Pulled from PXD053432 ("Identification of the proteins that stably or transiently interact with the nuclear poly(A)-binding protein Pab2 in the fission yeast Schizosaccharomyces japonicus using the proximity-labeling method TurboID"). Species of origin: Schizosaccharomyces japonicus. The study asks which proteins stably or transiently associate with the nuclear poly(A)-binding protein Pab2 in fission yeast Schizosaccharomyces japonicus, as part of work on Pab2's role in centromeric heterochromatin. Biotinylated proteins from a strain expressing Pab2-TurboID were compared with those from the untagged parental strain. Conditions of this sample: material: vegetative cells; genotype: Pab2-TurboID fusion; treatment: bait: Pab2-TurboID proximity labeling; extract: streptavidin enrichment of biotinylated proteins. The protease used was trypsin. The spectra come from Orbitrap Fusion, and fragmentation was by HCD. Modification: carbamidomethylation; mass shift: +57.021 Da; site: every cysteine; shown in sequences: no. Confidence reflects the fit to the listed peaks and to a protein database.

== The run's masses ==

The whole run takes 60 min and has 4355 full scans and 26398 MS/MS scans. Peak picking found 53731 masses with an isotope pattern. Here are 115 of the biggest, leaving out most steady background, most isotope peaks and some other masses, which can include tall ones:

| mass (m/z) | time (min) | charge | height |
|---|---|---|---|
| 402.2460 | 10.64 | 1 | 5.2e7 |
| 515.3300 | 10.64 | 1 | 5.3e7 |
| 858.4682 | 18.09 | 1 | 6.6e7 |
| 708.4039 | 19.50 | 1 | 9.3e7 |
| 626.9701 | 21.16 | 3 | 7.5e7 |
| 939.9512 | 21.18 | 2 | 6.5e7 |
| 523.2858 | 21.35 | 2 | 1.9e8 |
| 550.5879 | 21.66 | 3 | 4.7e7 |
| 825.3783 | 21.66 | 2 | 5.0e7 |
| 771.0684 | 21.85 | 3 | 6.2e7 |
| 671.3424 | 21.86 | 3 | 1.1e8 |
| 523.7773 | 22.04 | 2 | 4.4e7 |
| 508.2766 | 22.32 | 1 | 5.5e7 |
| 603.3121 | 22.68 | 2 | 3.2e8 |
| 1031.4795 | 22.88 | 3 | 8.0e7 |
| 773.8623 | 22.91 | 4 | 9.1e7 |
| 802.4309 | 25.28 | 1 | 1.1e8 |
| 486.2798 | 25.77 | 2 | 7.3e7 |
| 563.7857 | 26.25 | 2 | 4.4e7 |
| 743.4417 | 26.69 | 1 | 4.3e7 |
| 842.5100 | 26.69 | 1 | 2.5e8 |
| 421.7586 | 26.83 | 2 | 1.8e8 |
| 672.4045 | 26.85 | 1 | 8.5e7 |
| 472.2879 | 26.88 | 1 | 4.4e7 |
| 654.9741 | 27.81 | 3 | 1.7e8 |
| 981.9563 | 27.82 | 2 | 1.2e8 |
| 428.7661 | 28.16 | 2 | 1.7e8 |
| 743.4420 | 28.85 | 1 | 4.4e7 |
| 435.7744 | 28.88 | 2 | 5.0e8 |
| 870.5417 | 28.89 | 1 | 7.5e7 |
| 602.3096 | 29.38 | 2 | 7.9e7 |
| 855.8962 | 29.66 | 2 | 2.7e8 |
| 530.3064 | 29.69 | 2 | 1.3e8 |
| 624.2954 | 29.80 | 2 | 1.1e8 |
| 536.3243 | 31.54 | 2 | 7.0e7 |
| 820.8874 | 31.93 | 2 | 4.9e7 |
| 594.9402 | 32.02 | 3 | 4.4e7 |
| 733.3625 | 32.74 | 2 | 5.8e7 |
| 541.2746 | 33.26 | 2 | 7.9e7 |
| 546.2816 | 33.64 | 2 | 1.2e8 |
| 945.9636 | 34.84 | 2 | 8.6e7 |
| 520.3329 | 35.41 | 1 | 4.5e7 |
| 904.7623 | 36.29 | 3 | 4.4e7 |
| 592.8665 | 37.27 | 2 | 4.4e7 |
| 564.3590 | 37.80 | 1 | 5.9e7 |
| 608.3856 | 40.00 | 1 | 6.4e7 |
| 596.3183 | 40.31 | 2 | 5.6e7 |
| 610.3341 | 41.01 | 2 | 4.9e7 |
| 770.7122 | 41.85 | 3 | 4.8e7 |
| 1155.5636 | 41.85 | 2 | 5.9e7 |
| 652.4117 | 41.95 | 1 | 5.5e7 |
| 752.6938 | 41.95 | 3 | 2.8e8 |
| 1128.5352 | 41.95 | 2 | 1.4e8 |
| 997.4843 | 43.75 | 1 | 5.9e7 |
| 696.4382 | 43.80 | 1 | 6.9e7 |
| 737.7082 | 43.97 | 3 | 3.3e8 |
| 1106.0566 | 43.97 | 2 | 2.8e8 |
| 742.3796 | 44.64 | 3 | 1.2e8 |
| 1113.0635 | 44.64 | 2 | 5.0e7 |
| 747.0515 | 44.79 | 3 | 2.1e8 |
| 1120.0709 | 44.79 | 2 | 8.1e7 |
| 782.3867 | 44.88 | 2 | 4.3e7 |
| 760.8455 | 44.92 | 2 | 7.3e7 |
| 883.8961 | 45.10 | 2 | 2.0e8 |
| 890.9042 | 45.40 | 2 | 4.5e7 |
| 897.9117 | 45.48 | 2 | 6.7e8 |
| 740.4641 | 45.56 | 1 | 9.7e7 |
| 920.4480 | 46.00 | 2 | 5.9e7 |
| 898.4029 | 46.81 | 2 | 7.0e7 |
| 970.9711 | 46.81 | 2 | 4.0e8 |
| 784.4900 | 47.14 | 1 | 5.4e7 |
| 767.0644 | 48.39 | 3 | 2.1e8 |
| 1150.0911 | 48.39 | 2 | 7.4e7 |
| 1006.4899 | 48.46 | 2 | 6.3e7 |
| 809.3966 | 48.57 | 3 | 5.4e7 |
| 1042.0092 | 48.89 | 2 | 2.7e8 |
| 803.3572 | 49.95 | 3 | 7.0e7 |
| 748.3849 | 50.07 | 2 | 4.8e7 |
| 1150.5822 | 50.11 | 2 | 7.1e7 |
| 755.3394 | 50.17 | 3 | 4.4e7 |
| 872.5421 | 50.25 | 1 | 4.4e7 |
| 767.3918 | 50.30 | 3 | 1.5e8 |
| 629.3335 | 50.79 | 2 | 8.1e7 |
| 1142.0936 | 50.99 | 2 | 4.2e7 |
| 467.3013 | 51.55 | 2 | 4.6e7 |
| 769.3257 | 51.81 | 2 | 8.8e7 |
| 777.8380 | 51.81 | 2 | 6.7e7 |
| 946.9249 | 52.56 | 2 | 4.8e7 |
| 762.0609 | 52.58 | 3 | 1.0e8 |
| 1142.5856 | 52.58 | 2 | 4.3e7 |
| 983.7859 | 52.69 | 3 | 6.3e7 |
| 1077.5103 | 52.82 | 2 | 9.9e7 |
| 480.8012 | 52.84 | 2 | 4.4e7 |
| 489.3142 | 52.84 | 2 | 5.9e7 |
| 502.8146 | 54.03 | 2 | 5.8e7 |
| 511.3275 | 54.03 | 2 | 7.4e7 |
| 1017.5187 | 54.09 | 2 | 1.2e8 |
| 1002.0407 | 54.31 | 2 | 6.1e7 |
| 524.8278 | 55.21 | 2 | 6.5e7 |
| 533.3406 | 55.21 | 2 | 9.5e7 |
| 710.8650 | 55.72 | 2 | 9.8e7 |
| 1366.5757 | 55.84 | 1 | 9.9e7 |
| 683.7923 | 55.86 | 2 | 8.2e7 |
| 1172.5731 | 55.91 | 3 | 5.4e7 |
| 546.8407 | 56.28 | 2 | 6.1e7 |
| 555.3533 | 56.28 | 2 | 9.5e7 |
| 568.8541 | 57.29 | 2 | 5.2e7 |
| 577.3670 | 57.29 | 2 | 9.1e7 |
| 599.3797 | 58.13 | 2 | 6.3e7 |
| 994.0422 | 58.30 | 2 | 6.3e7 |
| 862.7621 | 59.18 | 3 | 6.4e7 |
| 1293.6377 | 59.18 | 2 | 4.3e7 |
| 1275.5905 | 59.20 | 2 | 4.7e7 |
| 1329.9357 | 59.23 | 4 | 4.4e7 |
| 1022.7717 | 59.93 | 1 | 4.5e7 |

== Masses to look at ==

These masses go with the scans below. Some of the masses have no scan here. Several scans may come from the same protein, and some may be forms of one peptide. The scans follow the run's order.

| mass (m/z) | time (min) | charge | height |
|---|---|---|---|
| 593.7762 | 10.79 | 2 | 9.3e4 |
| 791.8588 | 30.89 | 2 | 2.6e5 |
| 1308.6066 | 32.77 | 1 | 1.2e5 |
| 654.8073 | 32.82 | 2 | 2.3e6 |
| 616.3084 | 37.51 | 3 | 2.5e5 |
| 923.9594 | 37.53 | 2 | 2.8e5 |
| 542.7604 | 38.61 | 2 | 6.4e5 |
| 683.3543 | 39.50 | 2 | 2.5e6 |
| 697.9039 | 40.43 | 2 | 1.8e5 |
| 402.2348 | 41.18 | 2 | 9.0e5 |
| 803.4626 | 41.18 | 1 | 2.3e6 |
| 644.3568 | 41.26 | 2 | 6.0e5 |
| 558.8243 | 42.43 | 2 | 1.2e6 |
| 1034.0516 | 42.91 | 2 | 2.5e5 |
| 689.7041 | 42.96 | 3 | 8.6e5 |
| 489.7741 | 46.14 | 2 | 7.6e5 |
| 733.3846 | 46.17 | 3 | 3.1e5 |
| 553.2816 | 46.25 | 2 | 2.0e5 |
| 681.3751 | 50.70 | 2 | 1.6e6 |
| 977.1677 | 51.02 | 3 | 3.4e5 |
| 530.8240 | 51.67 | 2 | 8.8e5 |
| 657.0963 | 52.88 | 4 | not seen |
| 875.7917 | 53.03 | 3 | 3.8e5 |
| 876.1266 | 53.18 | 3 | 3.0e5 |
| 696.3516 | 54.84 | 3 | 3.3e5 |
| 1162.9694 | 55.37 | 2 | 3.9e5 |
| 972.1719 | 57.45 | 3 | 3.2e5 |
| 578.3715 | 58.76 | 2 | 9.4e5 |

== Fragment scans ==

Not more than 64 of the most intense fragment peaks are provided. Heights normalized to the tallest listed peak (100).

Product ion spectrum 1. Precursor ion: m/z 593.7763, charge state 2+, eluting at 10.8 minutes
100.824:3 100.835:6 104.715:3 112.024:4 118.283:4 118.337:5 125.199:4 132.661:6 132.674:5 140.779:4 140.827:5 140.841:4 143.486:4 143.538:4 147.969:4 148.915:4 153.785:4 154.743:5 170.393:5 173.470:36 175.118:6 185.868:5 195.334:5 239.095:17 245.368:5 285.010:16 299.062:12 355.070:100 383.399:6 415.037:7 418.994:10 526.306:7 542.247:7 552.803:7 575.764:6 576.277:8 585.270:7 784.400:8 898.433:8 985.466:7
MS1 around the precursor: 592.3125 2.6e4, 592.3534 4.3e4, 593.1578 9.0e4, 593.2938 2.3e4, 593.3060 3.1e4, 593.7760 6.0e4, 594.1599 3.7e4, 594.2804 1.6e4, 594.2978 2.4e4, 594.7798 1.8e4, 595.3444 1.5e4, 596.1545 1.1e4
Proposed sequence: NSSNEETLHR
Match confidence: very likely, 90%
Other candidates: -
Source protein: Nuclear export receptor Crm1 (crm1, B6K0G5)
Peaks accounted for:
  175.118 y1
  526.306 y4
  898.433 y7
  985.466 y8

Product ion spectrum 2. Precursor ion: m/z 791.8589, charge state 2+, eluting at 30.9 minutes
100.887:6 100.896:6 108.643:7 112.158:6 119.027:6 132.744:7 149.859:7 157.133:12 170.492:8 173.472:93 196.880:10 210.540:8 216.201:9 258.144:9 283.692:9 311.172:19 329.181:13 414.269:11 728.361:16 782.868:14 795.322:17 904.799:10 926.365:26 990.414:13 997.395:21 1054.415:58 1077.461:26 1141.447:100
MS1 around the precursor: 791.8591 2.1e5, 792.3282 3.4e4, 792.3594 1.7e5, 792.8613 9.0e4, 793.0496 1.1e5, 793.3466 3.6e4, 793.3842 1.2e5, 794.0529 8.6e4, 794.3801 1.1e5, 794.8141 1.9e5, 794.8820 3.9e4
Proposed sequence: AIGSISGAMNEEM(ox)EK
Match confidence: very likely, 85%
Other candidates: -
Source protein: Nuclear export receptor Crm1 (crm1, B6K0G5)
Peaks accounted for:
  157.133 a2
  258.144 y2-H2O
  311.172 b4-H2O
  329.181 b4
  795.322 y6
  926.365 y7
  990.414 y9-CH4SO
  997.395 y8
  1054.415 y9
  1141.447 y10

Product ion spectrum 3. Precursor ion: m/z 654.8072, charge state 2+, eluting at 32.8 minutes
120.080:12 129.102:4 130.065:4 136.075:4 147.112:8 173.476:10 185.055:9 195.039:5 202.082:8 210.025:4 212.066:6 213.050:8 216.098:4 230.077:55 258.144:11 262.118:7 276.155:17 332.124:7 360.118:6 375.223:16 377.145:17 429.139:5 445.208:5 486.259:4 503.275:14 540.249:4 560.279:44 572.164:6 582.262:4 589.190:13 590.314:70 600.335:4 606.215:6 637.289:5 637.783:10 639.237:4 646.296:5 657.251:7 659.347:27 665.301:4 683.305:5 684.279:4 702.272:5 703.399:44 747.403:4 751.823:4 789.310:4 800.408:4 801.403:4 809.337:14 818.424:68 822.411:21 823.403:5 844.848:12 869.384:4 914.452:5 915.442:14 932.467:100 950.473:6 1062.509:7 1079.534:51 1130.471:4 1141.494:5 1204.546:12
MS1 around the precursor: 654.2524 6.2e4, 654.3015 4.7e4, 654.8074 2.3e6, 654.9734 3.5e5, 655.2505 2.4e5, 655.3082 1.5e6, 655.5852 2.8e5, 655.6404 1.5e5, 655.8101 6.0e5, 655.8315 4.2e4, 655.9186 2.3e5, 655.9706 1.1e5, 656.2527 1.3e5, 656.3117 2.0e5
Proposed sequence: DNFNDLSQVEK
Match confidence: near certain, 99%
Other candidates: -
Source protein: Tubulin specific chaperone cofactor B (alp11, B6JZK0)
Peaks accounted for:
  120.080 imm. F
  129.102 y1-H2O
  147.112 y1
  202.082 a2
  212.066 b2-H2O
  213.050 b2-NH3
  216.098 int SQ
  230.077 b2
  258.144 y2-H2O
  262.118 int NF
  276.155 y2
  360.118 b3-NH3
  375.223 y3
  377.145 b3
  486.259 y4-NH3
  589.190 b5-NH3
  590.314 y5
  606.215 b5
  646.296 precursor-NH3²⁺
  702.272 b6-NH3
  703.399 y6
  789.310 b7-NH3
  800.408 y7-H2O
  801.403 y7-NH3
  818.424 y7
  914.452 y8-H2O
  915.442 y8-NH3
  932.467 y8
  1062.509 y9-NH3
  1079.534 y9

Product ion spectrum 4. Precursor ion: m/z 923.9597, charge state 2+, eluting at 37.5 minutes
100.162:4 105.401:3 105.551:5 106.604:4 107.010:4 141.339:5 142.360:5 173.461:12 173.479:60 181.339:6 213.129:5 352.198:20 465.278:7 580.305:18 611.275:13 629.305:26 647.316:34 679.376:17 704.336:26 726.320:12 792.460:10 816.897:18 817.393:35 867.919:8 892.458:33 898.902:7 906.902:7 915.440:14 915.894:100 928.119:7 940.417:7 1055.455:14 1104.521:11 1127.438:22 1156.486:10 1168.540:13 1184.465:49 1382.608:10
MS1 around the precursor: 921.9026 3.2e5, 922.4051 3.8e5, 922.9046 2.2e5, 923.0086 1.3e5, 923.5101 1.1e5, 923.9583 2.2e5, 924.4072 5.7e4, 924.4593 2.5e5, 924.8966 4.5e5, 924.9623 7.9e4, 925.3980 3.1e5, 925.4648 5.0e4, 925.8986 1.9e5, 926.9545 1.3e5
Proposed sequence: LTHLDVIDTEVTM(ox)SEK
Match confidence: near certain, 99%
Other candidates: -
Source protein: Nuclear export receptor Crm1 (crm1, B6K0G5)
Peaks accounted for:
  352.198 b3
  465.278 b4
  580.305 b5
  611.275 y5
  679.376 b6
  792.460 b7
  816.897 y14²⁺
  817.393 y14²⁺+i
  915.440 precursor-NH3²⁺
  940.417 y8
  1055.455 y9
  1168.540 y10

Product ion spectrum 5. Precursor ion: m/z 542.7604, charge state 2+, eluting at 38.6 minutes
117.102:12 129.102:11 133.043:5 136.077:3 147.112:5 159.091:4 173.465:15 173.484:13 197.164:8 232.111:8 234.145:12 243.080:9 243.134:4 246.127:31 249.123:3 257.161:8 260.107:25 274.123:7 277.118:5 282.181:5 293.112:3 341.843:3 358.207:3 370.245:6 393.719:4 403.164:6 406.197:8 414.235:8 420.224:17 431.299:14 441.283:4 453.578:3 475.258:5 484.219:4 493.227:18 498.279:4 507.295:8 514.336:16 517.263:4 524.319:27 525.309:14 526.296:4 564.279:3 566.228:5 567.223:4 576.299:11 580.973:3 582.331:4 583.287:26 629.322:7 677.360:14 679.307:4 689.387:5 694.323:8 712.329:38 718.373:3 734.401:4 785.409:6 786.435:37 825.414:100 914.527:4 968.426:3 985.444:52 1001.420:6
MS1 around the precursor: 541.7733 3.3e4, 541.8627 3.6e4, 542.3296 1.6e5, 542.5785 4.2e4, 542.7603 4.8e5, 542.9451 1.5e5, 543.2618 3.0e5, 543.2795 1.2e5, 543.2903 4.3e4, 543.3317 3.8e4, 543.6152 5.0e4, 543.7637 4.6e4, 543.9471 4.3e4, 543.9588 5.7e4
Proposed sequence: VCLEYWSK
Match confidence: near certain, 99%
Other candidates: -
Source protein: Nuclear export receptor Crm1 (crm1, B6K0G5)
Peaks accounted for:
  129.102 y1-H2O
  133.043 imm. C(cam)
  136.077 imm. Y
  147.112 y1
  159.091 imm. W
  232.111 a2
  234.145 y2
  243.134 int LE
  246.127 int CL-CO
  260.107 b2
  274.123 int CL
  293.112 int EY
  403.164 int CLE
  406.197 int LEY
  420.224 y3
  484.219 b4-H2O
  493.227 y7²⁺
  566.228 int CLEY
  583.287 y4
  694.323 y5-H2O
  712.329 y5
  825.414 y6
  968.426 y7-NH3
  985.444 y7

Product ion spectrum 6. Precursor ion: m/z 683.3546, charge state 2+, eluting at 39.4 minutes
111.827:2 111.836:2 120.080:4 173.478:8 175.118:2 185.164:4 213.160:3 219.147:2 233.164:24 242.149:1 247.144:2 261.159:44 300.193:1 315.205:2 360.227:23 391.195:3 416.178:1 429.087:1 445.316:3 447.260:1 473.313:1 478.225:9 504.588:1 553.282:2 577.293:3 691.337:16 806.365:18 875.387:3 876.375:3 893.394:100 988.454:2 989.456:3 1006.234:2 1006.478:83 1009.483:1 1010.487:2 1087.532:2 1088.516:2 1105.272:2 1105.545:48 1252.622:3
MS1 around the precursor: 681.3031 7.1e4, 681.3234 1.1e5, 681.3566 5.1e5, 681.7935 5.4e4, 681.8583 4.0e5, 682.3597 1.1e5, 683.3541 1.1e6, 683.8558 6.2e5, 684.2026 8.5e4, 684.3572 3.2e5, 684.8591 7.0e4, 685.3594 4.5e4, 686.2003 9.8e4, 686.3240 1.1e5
Proposed sequence: LFVISDNVSSER
Match confidence: near certain, 99%
Other candidates: -
Source protein: Tubulin specific chaperone cofactor B (alp11, B6JZK0)
Peaks accounted for:
  120.080 imm. F
  175.118 y1
  185.164 int VI-CO
  213.160 int VI
  219.147 int FV-CO
  233.164 a2
  247.144 int FV
  261.159 b2
  300.193 int VIS
  360.227 b3
  391.195 y3
  416.178 int SDNV
  445.316 a4
  447.260 int FVIS
  473.313 b4
  478.225 y4
  553.282 y10²⁺
  577.293 y5
  691.337 y6
  806.365 y7
  875.387 y8-H2O
  876.375 y8-NH3
  893.394 y8
  989.456 y9-NH3
  1006.478 y9
  1087.532 y10-H2O
  1088.516 y10-NH3
  1105.545 y10
  1252.622 y11

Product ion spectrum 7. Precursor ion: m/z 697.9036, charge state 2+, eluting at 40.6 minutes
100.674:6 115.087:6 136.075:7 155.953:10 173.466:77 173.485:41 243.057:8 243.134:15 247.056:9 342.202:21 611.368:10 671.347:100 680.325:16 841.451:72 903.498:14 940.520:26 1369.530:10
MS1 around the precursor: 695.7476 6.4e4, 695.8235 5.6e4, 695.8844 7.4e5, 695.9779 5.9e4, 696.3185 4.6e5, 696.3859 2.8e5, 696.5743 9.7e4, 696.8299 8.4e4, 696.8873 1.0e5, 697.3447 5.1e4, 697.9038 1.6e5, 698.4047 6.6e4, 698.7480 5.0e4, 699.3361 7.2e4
Proposed sequence: LEVIVGIPPSSQR
Match confidence: near certain, 99%
Other candidates: -
Source protein: Tubulin specific chaperone cofactor B (alp11, B6JZK0)
Peaks accounted for:
  243.134 b2
  342.202 b3
  671.347 y6
  841.451 y8
  940.520 y9

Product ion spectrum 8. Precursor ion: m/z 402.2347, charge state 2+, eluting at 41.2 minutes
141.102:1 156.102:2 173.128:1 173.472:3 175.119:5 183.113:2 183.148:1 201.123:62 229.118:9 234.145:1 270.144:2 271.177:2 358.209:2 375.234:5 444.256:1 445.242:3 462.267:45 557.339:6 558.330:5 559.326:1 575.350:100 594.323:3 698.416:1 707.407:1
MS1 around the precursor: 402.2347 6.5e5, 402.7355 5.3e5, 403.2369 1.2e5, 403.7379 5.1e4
Proposed sequence: DILSSLR
Match confidence: near certain, 99%
Other candidates: -
Source protein: Nuclear export receptor Crm1 (crm1, B6K0G5)
Peaks accounted for:
  175.119 y1
  201.123 a2
  229.118 b2
  271.177 y2-NH3
  358.209 y3-NH3
  375.234 y3
  444.256 y4-H2O
  445.242 y4-NH3
  462.267 y4
  557.339 y5-H2O
  575.350 y5

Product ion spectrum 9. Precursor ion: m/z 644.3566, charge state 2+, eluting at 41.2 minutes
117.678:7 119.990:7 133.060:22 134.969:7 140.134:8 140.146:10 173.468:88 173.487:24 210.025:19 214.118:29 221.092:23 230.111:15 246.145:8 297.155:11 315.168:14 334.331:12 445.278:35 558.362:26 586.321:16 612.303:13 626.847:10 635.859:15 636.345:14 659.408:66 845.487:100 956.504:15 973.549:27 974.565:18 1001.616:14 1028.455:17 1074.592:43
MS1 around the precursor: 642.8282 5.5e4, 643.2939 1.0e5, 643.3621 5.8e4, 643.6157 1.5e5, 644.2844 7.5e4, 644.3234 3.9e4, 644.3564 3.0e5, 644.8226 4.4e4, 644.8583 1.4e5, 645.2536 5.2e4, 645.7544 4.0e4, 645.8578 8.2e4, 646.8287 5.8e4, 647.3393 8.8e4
Proposed sequence: VNTQWTIGQLK
Match confidence: near certain, 99%
Other candidates: -
Source protein: Tubulin specific chaperone cofactor B (alp11, B6JZK0)
Peaks accounted for:
  214.118 b2
  230.111 int TQ
  297.155 b3-H2O
  315.168 b3
  445.278 y4
  558.362 y5
  659.408 y6
  845.487 y7
  973.549 y8
  1074.592 y9

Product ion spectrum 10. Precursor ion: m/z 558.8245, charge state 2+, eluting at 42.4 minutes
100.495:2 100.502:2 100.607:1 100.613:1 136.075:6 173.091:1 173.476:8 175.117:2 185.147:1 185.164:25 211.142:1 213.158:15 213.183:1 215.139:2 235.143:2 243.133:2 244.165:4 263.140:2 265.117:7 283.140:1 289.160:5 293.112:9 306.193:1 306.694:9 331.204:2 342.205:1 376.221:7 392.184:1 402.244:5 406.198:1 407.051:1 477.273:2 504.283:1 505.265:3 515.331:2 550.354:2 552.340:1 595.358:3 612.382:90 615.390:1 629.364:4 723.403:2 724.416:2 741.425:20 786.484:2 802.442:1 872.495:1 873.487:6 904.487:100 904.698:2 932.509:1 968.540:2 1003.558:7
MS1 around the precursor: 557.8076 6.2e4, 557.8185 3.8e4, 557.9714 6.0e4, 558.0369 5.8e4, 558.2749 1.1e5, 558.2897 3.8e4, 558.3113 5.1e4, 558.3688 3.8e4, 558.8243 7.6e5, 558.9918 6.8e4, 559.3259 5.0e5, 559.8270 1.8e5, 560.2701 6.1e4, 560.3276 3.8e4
Proposed sequence: LVYEPLLGGR
Match confidence: near certain, 99%
Other candidates: -
Source protein: Tubulin specific chaperone cofactor B (alp11, B6JZK0)
Peaks accounted for:
  136.075 imm. Y
  175.117 y1
  185.164 a2
  211.142 int PL
  213.158 b2
  235.143 int VY-CO
  263.140 int VY
  265.117 int YE-CO
  289.160 y3
  293.112 int YE
  306.694 y6²⁺
  376.221 b3
  392.184 int VYE
  402.244 y4
  477.273 a4
  505.265 b4
  515.331 y5
  595.358 y6-NH3
  612.382 y6
  723.403 y7-H2O
  741.425 y7
  904.487 y8
  1003.558 y9

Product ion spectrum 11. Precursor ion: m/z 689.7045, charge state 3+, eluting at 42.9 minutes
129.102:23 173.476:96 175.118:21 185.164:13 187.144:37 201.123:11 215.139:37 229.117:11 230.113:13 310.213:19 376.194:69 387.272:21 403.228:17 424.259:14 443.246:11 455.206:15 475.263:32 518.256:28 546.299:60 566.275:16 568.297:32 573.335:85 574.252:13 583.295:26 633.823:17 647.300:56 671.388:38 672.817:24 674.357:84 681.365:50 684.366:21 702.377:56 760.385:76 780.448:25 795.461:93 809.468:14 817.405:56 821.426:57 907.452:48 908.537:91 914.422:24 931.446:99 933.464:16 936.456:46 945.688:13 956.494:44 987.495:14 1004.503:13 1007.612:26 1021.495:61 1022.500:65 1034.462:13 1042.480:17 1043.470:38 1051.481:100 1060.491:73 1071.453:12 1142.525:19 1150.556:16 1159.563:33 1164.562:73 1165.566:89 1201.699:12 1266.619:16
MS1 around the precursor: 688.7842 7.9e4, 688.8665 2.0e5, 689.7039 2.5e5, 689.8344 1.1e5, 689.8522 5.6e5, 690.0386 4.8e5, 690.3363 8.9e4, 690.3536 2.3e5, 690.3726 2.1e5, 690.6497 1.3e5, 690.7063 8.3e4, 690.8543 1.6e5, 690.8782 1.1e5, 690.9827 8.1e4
Proposed sequence: VKPEEVLIVENDEGEIVR
Match confidence: near certain, 99%
Other candidates: -
Source protein: Nuclear export receptor Crm1 (crm1, B6K0G5)
Peaks accounted for:
  175.118 y1
  387.272 y3
  566.275 b5-NH3
  568.297 int PEEVL
  573.335 y5
  674.357 b12-H2O²⁺
  684.366 y6-H2O
  702.377 y6
  795.461 b7
  817.405 y7
  908.537 b8
  914.422 y8-NH3
  931.446 y8
  1007.612 b9
  1042.480 y9-H2O
  1043.470 y9-NH3
  1060.491 y9
  1142.525 y10-NH3
  1159.563 y10

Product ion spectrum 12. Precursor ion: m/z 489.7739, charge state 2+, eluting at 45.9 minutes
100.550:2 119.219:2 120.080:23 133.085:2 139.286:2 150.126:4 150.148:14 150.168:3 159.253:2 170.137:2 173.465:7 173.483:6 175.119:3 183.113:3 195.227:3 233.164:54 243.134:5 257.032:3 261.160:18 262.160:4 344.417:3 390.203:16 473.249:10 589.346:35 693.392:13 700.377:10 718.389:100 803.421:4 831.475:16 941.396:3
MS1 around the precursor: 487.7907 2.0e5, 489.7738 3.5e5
Proposed sequence: FLEVPAFR
Match confidence: near certain, 99%
Other candidates: -
Source protein: Nuclear export receptor Crm1 (crm1, B6K0G5)
Peaks accounted for:
  120.080 imm. F
  175.119 y1
  233.164 a2
  243.134 int LE
  261.160 b2
  390.203 b3
  473.249 y4-NH3
  589.346 y5
  700.377 y6-H2O
  718.389 y6
  831.475 y7

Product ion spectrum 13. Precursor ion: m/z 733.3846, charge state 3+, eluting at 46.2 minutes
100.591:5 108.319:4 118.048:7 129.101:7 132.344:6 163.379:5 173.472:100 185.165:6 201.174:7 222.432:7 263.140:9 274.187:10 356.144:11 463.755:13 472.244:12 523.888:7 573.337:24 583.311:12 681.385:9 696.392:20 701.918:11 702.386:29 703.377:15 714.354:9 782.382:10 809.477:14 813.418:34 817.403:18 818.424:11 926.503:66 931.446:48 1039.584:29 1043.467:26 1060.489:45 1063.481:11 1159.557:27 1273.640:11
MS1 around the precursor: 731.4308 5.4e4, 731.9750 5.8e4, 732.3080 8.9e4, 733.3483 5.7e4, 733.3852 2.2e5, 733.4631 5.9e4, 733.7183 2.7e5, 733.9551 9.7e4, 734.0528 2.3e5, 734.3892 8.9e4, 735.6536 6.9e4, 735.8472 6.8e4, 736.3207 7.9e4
Against scan 11, this peptide measures about 131.04 Da heavier. Shared peaks include scan 11's y5, y6, y7, y8, y9 and y10. Moved by the same mass: scan 11's b7 to 926.503 (b8 here), b8 to 1039.584 (b9 here).
Proposed sequence: MVKPEEVLIVENDEGEIVR
Match confidence: near certain, 99%
Other candidates: -
Source protein: Nuclear export receptor Crm1 (crm1, B6K0G5)
Peaks accounted for:
  274.187 y2
  356.144 int PEE
  463.755 b8²⁺
  573.337 y5
  681.385 int PEEVLI
  702.386 y6
  714.354 b6
  813.418 b7
  817.403 y7
  926.503 b8
  931.446 y8
  1039.584 b9
  1043.467 y9-NH3
  1060.489 y9
  1159.557 y10

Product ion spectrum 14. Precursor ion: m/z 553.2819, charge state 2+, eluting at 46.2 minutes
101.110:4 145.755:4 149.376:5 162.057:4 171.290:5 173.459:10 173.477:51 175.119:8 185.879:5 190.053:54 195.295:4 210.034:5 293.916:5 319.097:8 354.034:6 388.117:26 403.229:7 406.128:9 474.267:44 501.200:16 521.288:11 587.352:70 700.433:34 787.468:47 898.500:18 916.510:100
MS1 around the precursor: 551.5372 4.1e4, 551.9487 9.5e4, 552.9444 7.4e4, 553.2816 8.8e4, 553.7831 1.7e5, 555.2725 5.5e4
Proposed sequence: (ac)-M(ox)ESILALDR
Match confidence: near certain, 99%
Other candidates: -
Source protein: Nuclear export receptor Crm1 (crm1, B6K0G5)
Peaks accounted for:
  162.057 a1
  175.119 y1
  190.053 b1
  319.097 b2
  388.117 b3-H2O
  403.229 y3
  406.128 b3
  474.267 y4
  501.200 b4-H2O
  587.352 y5
  700.433 y6
  787.468 y7
  898.500 y8-H2O
  916.510 y8

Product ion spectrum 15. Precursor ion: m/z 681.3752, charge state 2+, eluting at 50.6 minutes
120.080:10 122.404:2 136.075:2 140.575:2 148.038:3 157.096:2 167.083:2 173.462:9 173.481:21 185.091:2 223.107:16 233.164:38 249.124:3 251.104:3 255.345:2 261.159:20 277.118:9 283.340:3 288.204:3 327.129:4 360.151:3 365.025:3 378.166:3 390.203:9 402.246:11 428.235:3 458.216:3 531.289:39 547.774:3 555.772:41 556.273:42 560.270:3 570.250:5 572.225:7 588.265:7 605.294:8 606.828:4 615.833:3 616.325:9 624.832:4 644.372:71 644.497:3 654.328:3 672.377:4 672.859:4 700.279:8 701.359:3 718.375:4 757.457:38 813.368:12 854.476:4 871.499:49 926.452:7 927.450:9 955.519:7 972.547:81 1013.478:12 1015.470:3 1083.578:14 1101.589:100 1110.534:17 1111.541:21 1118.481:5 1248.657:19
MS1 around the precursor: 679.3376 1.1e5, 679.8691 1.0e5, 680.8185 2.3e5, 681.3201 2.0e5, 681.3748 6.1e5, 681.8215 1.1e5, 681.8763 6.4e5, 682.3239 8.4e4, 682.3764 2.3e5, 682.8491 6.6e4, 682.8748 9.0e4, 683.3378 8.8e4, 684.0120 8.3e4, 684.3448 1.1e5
Proposed sequence: IFETNLIENLR
Match confidence: near certain, 99%
Other candidates: -
Source protein: Nuclear export receptor Crm1 (crm1, B6K0G5)
Peaks accounted for:
  120.080 imm. F
  233.164 a2
  249.124 int FE-CO
  261.159 b2
  277.118 int FE
  288.204 y2
  378.166 int FET
  390.203 b3
  402.246 y3
  531.289 y4
  588.265 b5-NH3
  605.294 b5
  615.833 y10-H2O²⁺
  616.325 y10-NH3²⁺
  624.832 y10²⁺
  644.372 y5
  672.859 precursor-NH3²⁺
  718.375 b6
  757.457 y6
  854.476 y7-NH3
  871.499 y7
  955.519 y8-NH3
  972.547 y8
  1083.578 y9-H2O
  1101.589 y9
  1248.657 y10

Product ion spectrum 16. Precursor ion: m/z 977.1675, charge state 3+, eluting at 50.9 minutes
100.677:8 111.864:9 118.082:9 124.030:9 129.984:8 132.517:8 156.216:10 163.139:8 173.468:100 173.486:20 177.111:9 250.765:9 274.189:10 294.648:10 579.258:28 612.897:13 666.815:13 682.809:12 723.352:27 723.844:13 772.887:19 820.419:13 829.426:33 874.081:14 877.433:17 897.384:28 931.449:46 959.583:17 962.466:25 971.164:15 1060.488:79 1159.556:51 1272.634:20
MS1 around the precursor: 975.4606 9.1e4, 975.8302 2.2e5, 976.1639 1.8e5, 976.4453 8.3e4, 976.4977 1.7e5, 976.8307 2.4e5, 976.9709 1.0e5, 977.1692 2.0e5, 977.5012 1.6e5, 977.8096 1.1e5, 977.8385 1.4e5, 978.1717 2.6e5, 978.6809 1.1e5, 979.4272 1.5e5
Compared with scan 13, this peptide measures about 731.35 Da heavier. Shared peaks include scan 13's y2, y8, y9 and y10. Moved by the same mass, divided by the ion's charge: scan 13's b8²⁺ to 829.426 (b14²⁺ here).
Proposed sequence: LVM(ox)IENM(ox)VKPEEVLIVENDEGEIVR
Match confidence: very likely, 90%
Other candidates: -
Source protein: Nuclear export receptor Crm1 (crm1, B6K0G5)
Peaks accounted for:
  274.189 y2
  723.352 b12²⁺
  772.887 b13²⁺
  820.419 b14-H2O²⁺
  829.426 b14²⁺
  931.449 y8
  962.466 b8
  971.164 precursor-H2O³⁺
  1060.488 y9
  1159.556 y10
  1272.634 y11

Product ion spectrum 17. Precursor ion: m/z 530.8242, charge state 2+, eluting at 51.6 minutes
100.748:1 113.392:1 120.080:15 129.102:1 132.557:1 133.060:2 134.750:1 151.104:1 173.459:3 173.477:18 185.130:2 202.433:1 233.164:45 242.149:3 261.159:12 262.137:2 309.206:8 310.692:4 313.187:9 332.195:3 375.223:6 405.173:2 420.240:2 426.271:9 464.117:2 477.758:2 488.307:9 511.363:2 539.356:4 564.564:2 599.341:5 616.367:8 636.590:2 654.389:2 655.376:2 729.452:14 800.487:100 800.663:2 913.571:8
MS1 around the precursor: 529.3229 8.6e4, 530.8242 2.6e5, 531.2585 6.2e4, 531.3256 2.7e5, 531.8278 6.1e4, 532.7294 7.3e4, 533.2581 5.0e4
Proposed sequence: FIALQILDK
Match confidence: near certain, 99%
Other candidates: -
Source protein: Nuclear export receptor Crm1 (crm1, B6K0G5)
Peaks accounted for:
  120.080 imm. F
  129.102 y1-H2O
  185.130 int IA
  233.164 a2
  242.149 int LQ
  261.159 b2
  262.137 y2
  313.187 int ALQ
  332.195 b3
  375.223 y3
  426.271 int IALQ
  488.307 y4
  599.341 y5-NH3
  616.367 y5
  729.452 y6
  800.487 y7
  913.571 y8

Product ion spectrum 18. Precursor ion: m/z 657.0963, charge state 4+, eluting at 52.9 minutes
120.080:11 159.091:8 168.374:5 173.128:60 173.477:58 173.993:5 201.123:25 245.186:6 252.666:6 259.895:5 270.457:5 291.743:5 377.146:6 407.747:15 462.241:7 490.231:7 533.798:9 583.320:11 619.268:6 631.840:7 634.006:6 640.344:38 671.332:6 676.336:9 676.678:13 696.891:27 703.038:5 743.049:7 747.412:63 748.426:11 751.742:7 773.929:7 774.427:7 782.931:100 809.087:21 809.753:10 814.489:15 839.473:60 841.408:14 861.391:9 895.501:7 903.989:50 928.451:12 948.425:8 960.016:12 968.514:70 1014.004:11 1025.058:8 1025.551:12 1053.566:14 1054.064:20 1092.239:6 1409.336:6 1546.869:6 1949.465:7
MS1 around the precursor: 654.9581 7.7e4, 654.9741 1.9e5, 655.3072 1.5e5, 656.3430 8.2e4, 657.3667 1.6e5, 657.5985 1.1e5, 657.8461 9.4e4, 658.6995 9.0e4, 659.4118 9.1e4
Proposed sequence: TVGDFGLEELATLNVHDTRPVSVR
Match confidence: near certain, 99%
Other candidates: -
Source protein: Tubulin specific chaperone cofactor B (alp11, B6JZK0)
Peaks accounted for:
  120.080 imm. F
  173.128 a2
  201.123 b2
  377.146 int GDFG
  407.747 y7²⁺
  583.320 y10²⁺
  631.840 y11-NH3²⁺
  640.344 y11²⁺
  696.891 y12²⁺
  747.412 y13²⁺
  751.742 y20³⁺
  773.929 y14-H2O²⁺
  774.427 y14-H2O²⁺+i
  782.931 y14²⁺
  809.087 y22³⁺
  814.489 y7
  839.473 y15²⁺
  903.989 y16²⁺
  948.425 b9
  968.514 y17²⁺
  1025.058 y18²⁺
  1025.551 y18²⁺+i
  1053.566 y19²⁺
  1054.064 y19²⁺+i

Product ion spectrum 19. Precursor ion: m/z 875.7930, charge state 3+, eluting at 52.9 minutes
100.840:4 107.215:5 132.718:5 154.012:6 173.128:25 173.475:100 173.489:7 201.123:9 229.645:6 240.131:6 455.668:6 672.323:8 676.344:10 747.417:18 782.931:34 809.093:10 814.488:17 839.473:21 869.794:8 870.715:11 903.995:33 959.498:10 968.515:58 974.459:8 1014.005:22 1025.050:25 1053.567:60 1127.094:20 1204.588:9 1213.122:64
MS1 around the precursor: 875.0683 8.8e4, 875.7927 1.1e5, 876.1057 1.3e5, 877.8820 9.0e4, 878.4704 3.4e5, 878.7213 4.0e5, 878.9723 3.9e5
Same neutral mass as scan 18, in a different charge state and at about the same time. Shared peaks include scan 18's y7, y13²⁺, y14²⁺, y15²⁺, y16²⁺, y17²⁺, y18²⁺ and y19²⁺.
Proposed sequence: TVGDFGLEELATLNVHDTRPVSVR
Match confidence: very likely, 90%
Other candidates: -
Source protein: Tubulin specific chaperone cofactor B (alp11, B6JZK0)
Peaks accounted for:
  173.128 a2
  201.123 b2
  240.131 b3-H2O
  747.417 y13²⁺
  782.931 y14²⁺
  814.488 y7
  839.473 y15²⁺
  869.794 precursor-H2O³⁺
  903.995 y16²⁺
  968.515 y17²⁺
  1025.050 y18²⁺
  1053.567 y19²⁺
  1127.094 y20²⁺
  1213.122 y22²⁺

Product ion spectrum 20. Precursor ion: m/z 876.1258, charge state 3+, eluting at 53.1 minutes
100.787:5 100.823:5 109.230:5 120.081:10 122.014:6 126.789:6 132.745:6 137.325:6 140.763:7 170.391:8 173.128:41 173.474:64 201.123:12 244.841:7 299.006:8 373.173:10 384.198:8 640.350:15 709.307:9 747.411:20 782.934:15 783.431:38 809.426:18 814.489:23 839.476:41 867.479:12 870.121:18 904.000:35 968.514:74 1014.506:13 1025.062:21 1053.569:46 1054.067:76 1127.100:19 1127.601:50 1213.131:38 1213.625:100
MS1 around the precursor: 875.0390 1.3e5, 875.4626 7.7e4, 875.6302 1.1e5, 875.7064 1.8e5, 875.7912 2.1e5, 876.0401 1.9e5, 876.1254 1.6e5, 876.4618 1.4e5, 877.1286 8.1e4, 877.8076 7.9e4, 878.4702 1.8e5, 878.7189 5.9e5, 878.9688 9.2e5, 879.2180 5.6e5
Proposed sequence: TVGDFGLEELATLNVHDTRPVSVR as its M+1 isotope
Match confidence: very likely, 90%
Other candidates: -
Source protein: Tubulin specific chaperone cofactor B (alp11, B6JZK0)
Peaks accounted for:
  120.081 imm. F
  173.128 a2
  201.123 b2
  373.173 b4
  640.350 y11²⁺
  747.411 y13²⁺
  782.934 y14²⁺
  783.431 y14²⁺+i
  814.489 y7
  839.476 y15²⁺
  870.121 precursor-NH3³⁺
  904.000 y16²⁺
  968.514 y17²⁺
  1025.062 y18²⁺
  1053.569 y19²⁺
  1054.067 y19²⁺+i
  1127.100 y20²⁺
  1127.601 y20²⁺+i
  1213.131 y22²⁺
  1213.625 y22²⁺+i

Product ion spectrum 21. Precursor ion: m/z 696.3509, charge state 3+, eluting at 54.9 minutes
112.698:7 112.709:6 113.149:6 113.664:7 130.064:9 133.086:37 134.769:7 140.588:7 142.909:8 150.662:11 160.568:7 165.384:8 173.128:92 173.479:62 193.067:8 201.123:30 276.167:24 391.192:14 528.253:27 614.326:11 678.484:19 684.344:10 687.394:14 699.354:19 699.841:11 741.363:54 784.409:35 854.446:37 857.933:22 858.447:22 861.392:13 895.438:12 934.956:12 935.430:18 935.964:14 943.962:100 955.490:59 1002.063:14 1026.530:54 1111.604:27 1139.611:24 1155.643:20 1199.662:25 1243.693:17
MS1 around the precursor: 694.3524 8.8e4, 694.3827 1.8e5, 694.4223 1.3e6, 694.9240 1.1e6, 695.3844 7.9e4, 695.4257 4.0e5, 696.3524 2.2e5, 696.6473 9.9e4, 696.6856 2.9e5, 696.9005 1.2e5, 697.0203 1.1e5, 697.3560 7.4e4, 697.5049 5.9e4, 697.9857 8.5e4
Relative to scan 18, this peptide measures about 538.33 Da lighter. The peaks in common include scan 18's b2. Moved by the same mass, divided by the ion's charge: that scan's y7 to 276.167 (y2 here), y17²⁺ to 699.354 (y12²⁺ here), y19²⁺ to 784.409 (y14²⁺ here).
Proposed sequence: TVGDFGLEELATLNVHDTR
Match confidence: near certain, 99%
Other candidates: -
Source protein: Tubulin specific chaperone cofactor B (alp11, B6JZK0)
Peaks accounted for:
  173.128 a2
  201.123 b2
  276.167 y2
  391.192 y3
  528.253 y4
  699.354 y12²⁺
  741.363 y6
  784.409 y14²⁺
  854.446 y7
  857.933 y15²⁺
  934.956 y17-H2O²⁺
  943.962 y17²⁺
  955.490 y8
  1026.530 y9
  1139.611 y10

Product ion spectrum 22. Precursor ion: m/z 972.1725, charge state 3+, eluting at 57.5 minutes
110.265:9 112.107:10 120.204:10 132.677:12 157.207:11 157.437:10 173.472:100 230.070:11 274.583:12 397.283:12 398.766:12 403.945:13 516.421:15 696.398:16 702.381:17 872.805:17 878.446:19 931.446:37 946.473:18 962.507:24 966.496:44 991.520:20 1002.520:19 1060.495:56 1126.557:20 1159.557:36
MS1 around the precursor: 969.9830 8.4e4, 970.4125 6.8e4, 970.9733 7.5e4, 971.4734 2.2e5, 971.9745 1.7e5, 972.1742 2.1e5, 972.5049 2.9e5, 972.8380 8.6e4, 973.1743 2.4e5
Proposed sequence: LVM(ox)IENMVKPEEVLIVENDEGEIVR as its M+1 isotope
Match confidence: long shot, 35%
Other candidates: LVMIENM(ox)VKPEEVLIVENDEGEIVR as its M+1 isotope - long shot, 20%
Source protein: Nuclear export receptor Crm1 (crm1, B6K0G5), if the peptide is right
Fragments explained for the first candidate:
  702.381 y6
  931.446 y8
  946.473 b8
  1060.495 y9
  1159.557 y10

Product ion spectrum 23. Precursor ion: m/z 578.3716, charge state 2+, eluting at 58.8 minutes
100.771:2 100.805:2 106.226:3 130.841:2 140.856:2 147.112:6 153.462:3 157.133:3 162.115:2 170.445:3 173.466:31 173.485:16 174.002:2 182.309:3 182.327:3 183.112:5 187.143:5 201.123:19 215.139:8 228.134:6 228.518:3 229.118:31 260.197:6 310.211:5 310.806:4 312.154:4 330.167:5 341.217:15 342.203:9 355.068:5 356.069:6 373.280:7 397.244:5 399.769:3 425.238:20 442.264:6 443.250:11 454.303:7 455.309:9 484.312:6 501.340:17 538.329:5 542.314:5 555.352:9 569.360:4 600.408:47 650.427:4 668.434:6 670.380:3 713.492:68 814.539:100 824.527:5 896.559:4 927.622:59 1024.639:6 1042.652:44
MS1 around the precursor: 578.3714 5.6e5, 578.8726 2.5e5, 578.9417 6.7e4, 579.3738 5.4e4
Proposed sequence: LDLTLVQILK
Match confidence: near certain, 99%
Other candidates: -
Source protein: Nuclear export receptor Crm1 (crm1, B6K0G5)
Peaks accounted for:
  147.112 y1
  187.143 int LT-CO
  201.123 a2
  215.139 int LT
  228.134 int VQ
  229.118 b2
  260.197 y2
  312.154 int DLT-H2O
  330.167 int DLT
  341.217 int LVQ
  342.203 b3
  373.280 y3
  425.238 b4-H2O
  442.264 int TLVQ
  443.250 b4
  454.303 int LVQI
  455.309 y8-H2O²⁺
  484.312 y4-NH3
  501.340 y4
  538.329 b5-H2O
  569.360 precursor-H2O²⁺
  600.408 y5
  713.492 y6
  814.539 y7
  927.622 y8
  1024.639 y9-H2O
  1042.652 y9

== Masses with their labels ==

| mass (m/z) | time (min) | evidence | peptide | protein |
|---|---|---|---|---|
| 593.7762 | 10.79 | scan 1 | NSSNEETLHR | crm1 |
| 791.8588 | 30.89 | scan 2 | AIGSISGAMNEEM(ox)EK | crm1 |
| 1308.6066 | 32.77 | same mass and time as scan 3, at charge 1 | DNFNDLSQVEK | alp11 |
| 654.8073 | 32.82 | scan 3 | DNFNDLSQVEK | alp11 |
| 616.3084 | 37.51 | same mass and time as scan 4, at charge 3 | LTHLDVIDTEVTM(ox)SEK | crm1 |
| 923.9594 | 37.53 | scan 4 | LTHLDVIDTEVTM(ox)SEK | crm1 |
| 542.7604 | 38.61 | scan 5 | VCLEYWSK | crm1 |
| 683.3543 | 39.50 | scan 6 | LFVISDNVSSER | alp11 |
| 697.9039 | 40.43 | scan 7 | LEVIVGIPPSSQR | alp11 |
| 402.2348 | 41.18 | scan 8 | DILSSLR | crm1 |
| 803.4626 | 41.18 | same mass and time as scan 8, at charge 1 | DILSSLR | crm1 |
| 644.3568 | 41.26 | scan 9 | VNTQWTIGQLK | alp11 |
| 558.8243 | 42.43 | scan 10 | LVYEPLLGGR | alp11 |
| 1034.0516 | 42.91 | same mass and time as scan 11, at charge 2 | VKPEEVLIVENDEGEIVR | crm1 |
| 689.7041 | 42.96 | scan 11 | VKPEEVLIVENDEGEIVR | crm1 |
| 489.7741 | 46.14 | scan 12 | FLEVPAFR | crm1 |
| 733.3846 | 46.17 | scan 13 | MVKPEEVLIVENDEGEIVR | crm1 |
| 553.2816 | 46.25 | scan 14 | (ac)-M(ox)ESILALDR | crm1 |
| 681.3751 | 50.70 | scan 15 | IFETNLIENLR | crm1 |
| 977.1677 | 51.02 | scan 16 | LVM(ox)IENM(ox)VKPEEVLIVENDEGEIVR | crm1 |
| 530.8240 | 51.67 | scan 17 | FIALQILDK | crm1 |
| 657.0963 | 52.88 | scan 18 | TVGDFGLEELATLNVHDTRPVSVR | alp11 |
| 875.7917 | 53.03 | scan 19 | TVGDFGLEELATLNVHDTRPVSVR | alp11 |
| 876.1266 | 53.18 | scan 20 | TVGDFGLEELATLNVHDTRPVSVR as its M+1 isotope | alp11 |
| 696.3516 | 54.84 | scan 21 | TVGDFGLEELATLNVHDTR | alp11 |
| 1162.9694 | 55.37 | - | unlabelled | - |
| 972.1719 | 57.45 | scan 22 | LVM(ox)IENMVKPEEVLIVENDEGEIVR as its M+1 isotope (only a guess) | crm1, if the peptide is right |
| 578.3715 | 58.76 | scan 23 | LDLTLVQILK | crm1 |

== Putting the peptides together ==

- Scans 1, 2, 4, 5, 8, 11, 12, 13, 14, 15, 16, 17 and 23: 13 peptides of Nuclear export receptor Crm1 (crm1, B6K0G5). These scans cover residues 1-9, 65-73, 101-110, 118-127, 229-239, 242-249, 356-363, 412-443, 465-480 and 501-515 of its 1078 residues. Scan 22 may belong here too.
- Scans 3, 6, 7, 9, 10, 18, 19, 20 and 21: 7 peptides of Tubulin specific chaperone cofactor B (alp11, B6JZK0). These scans cover residues 6-17, 19-29, 32-54 and 66-100 of its 235 residues.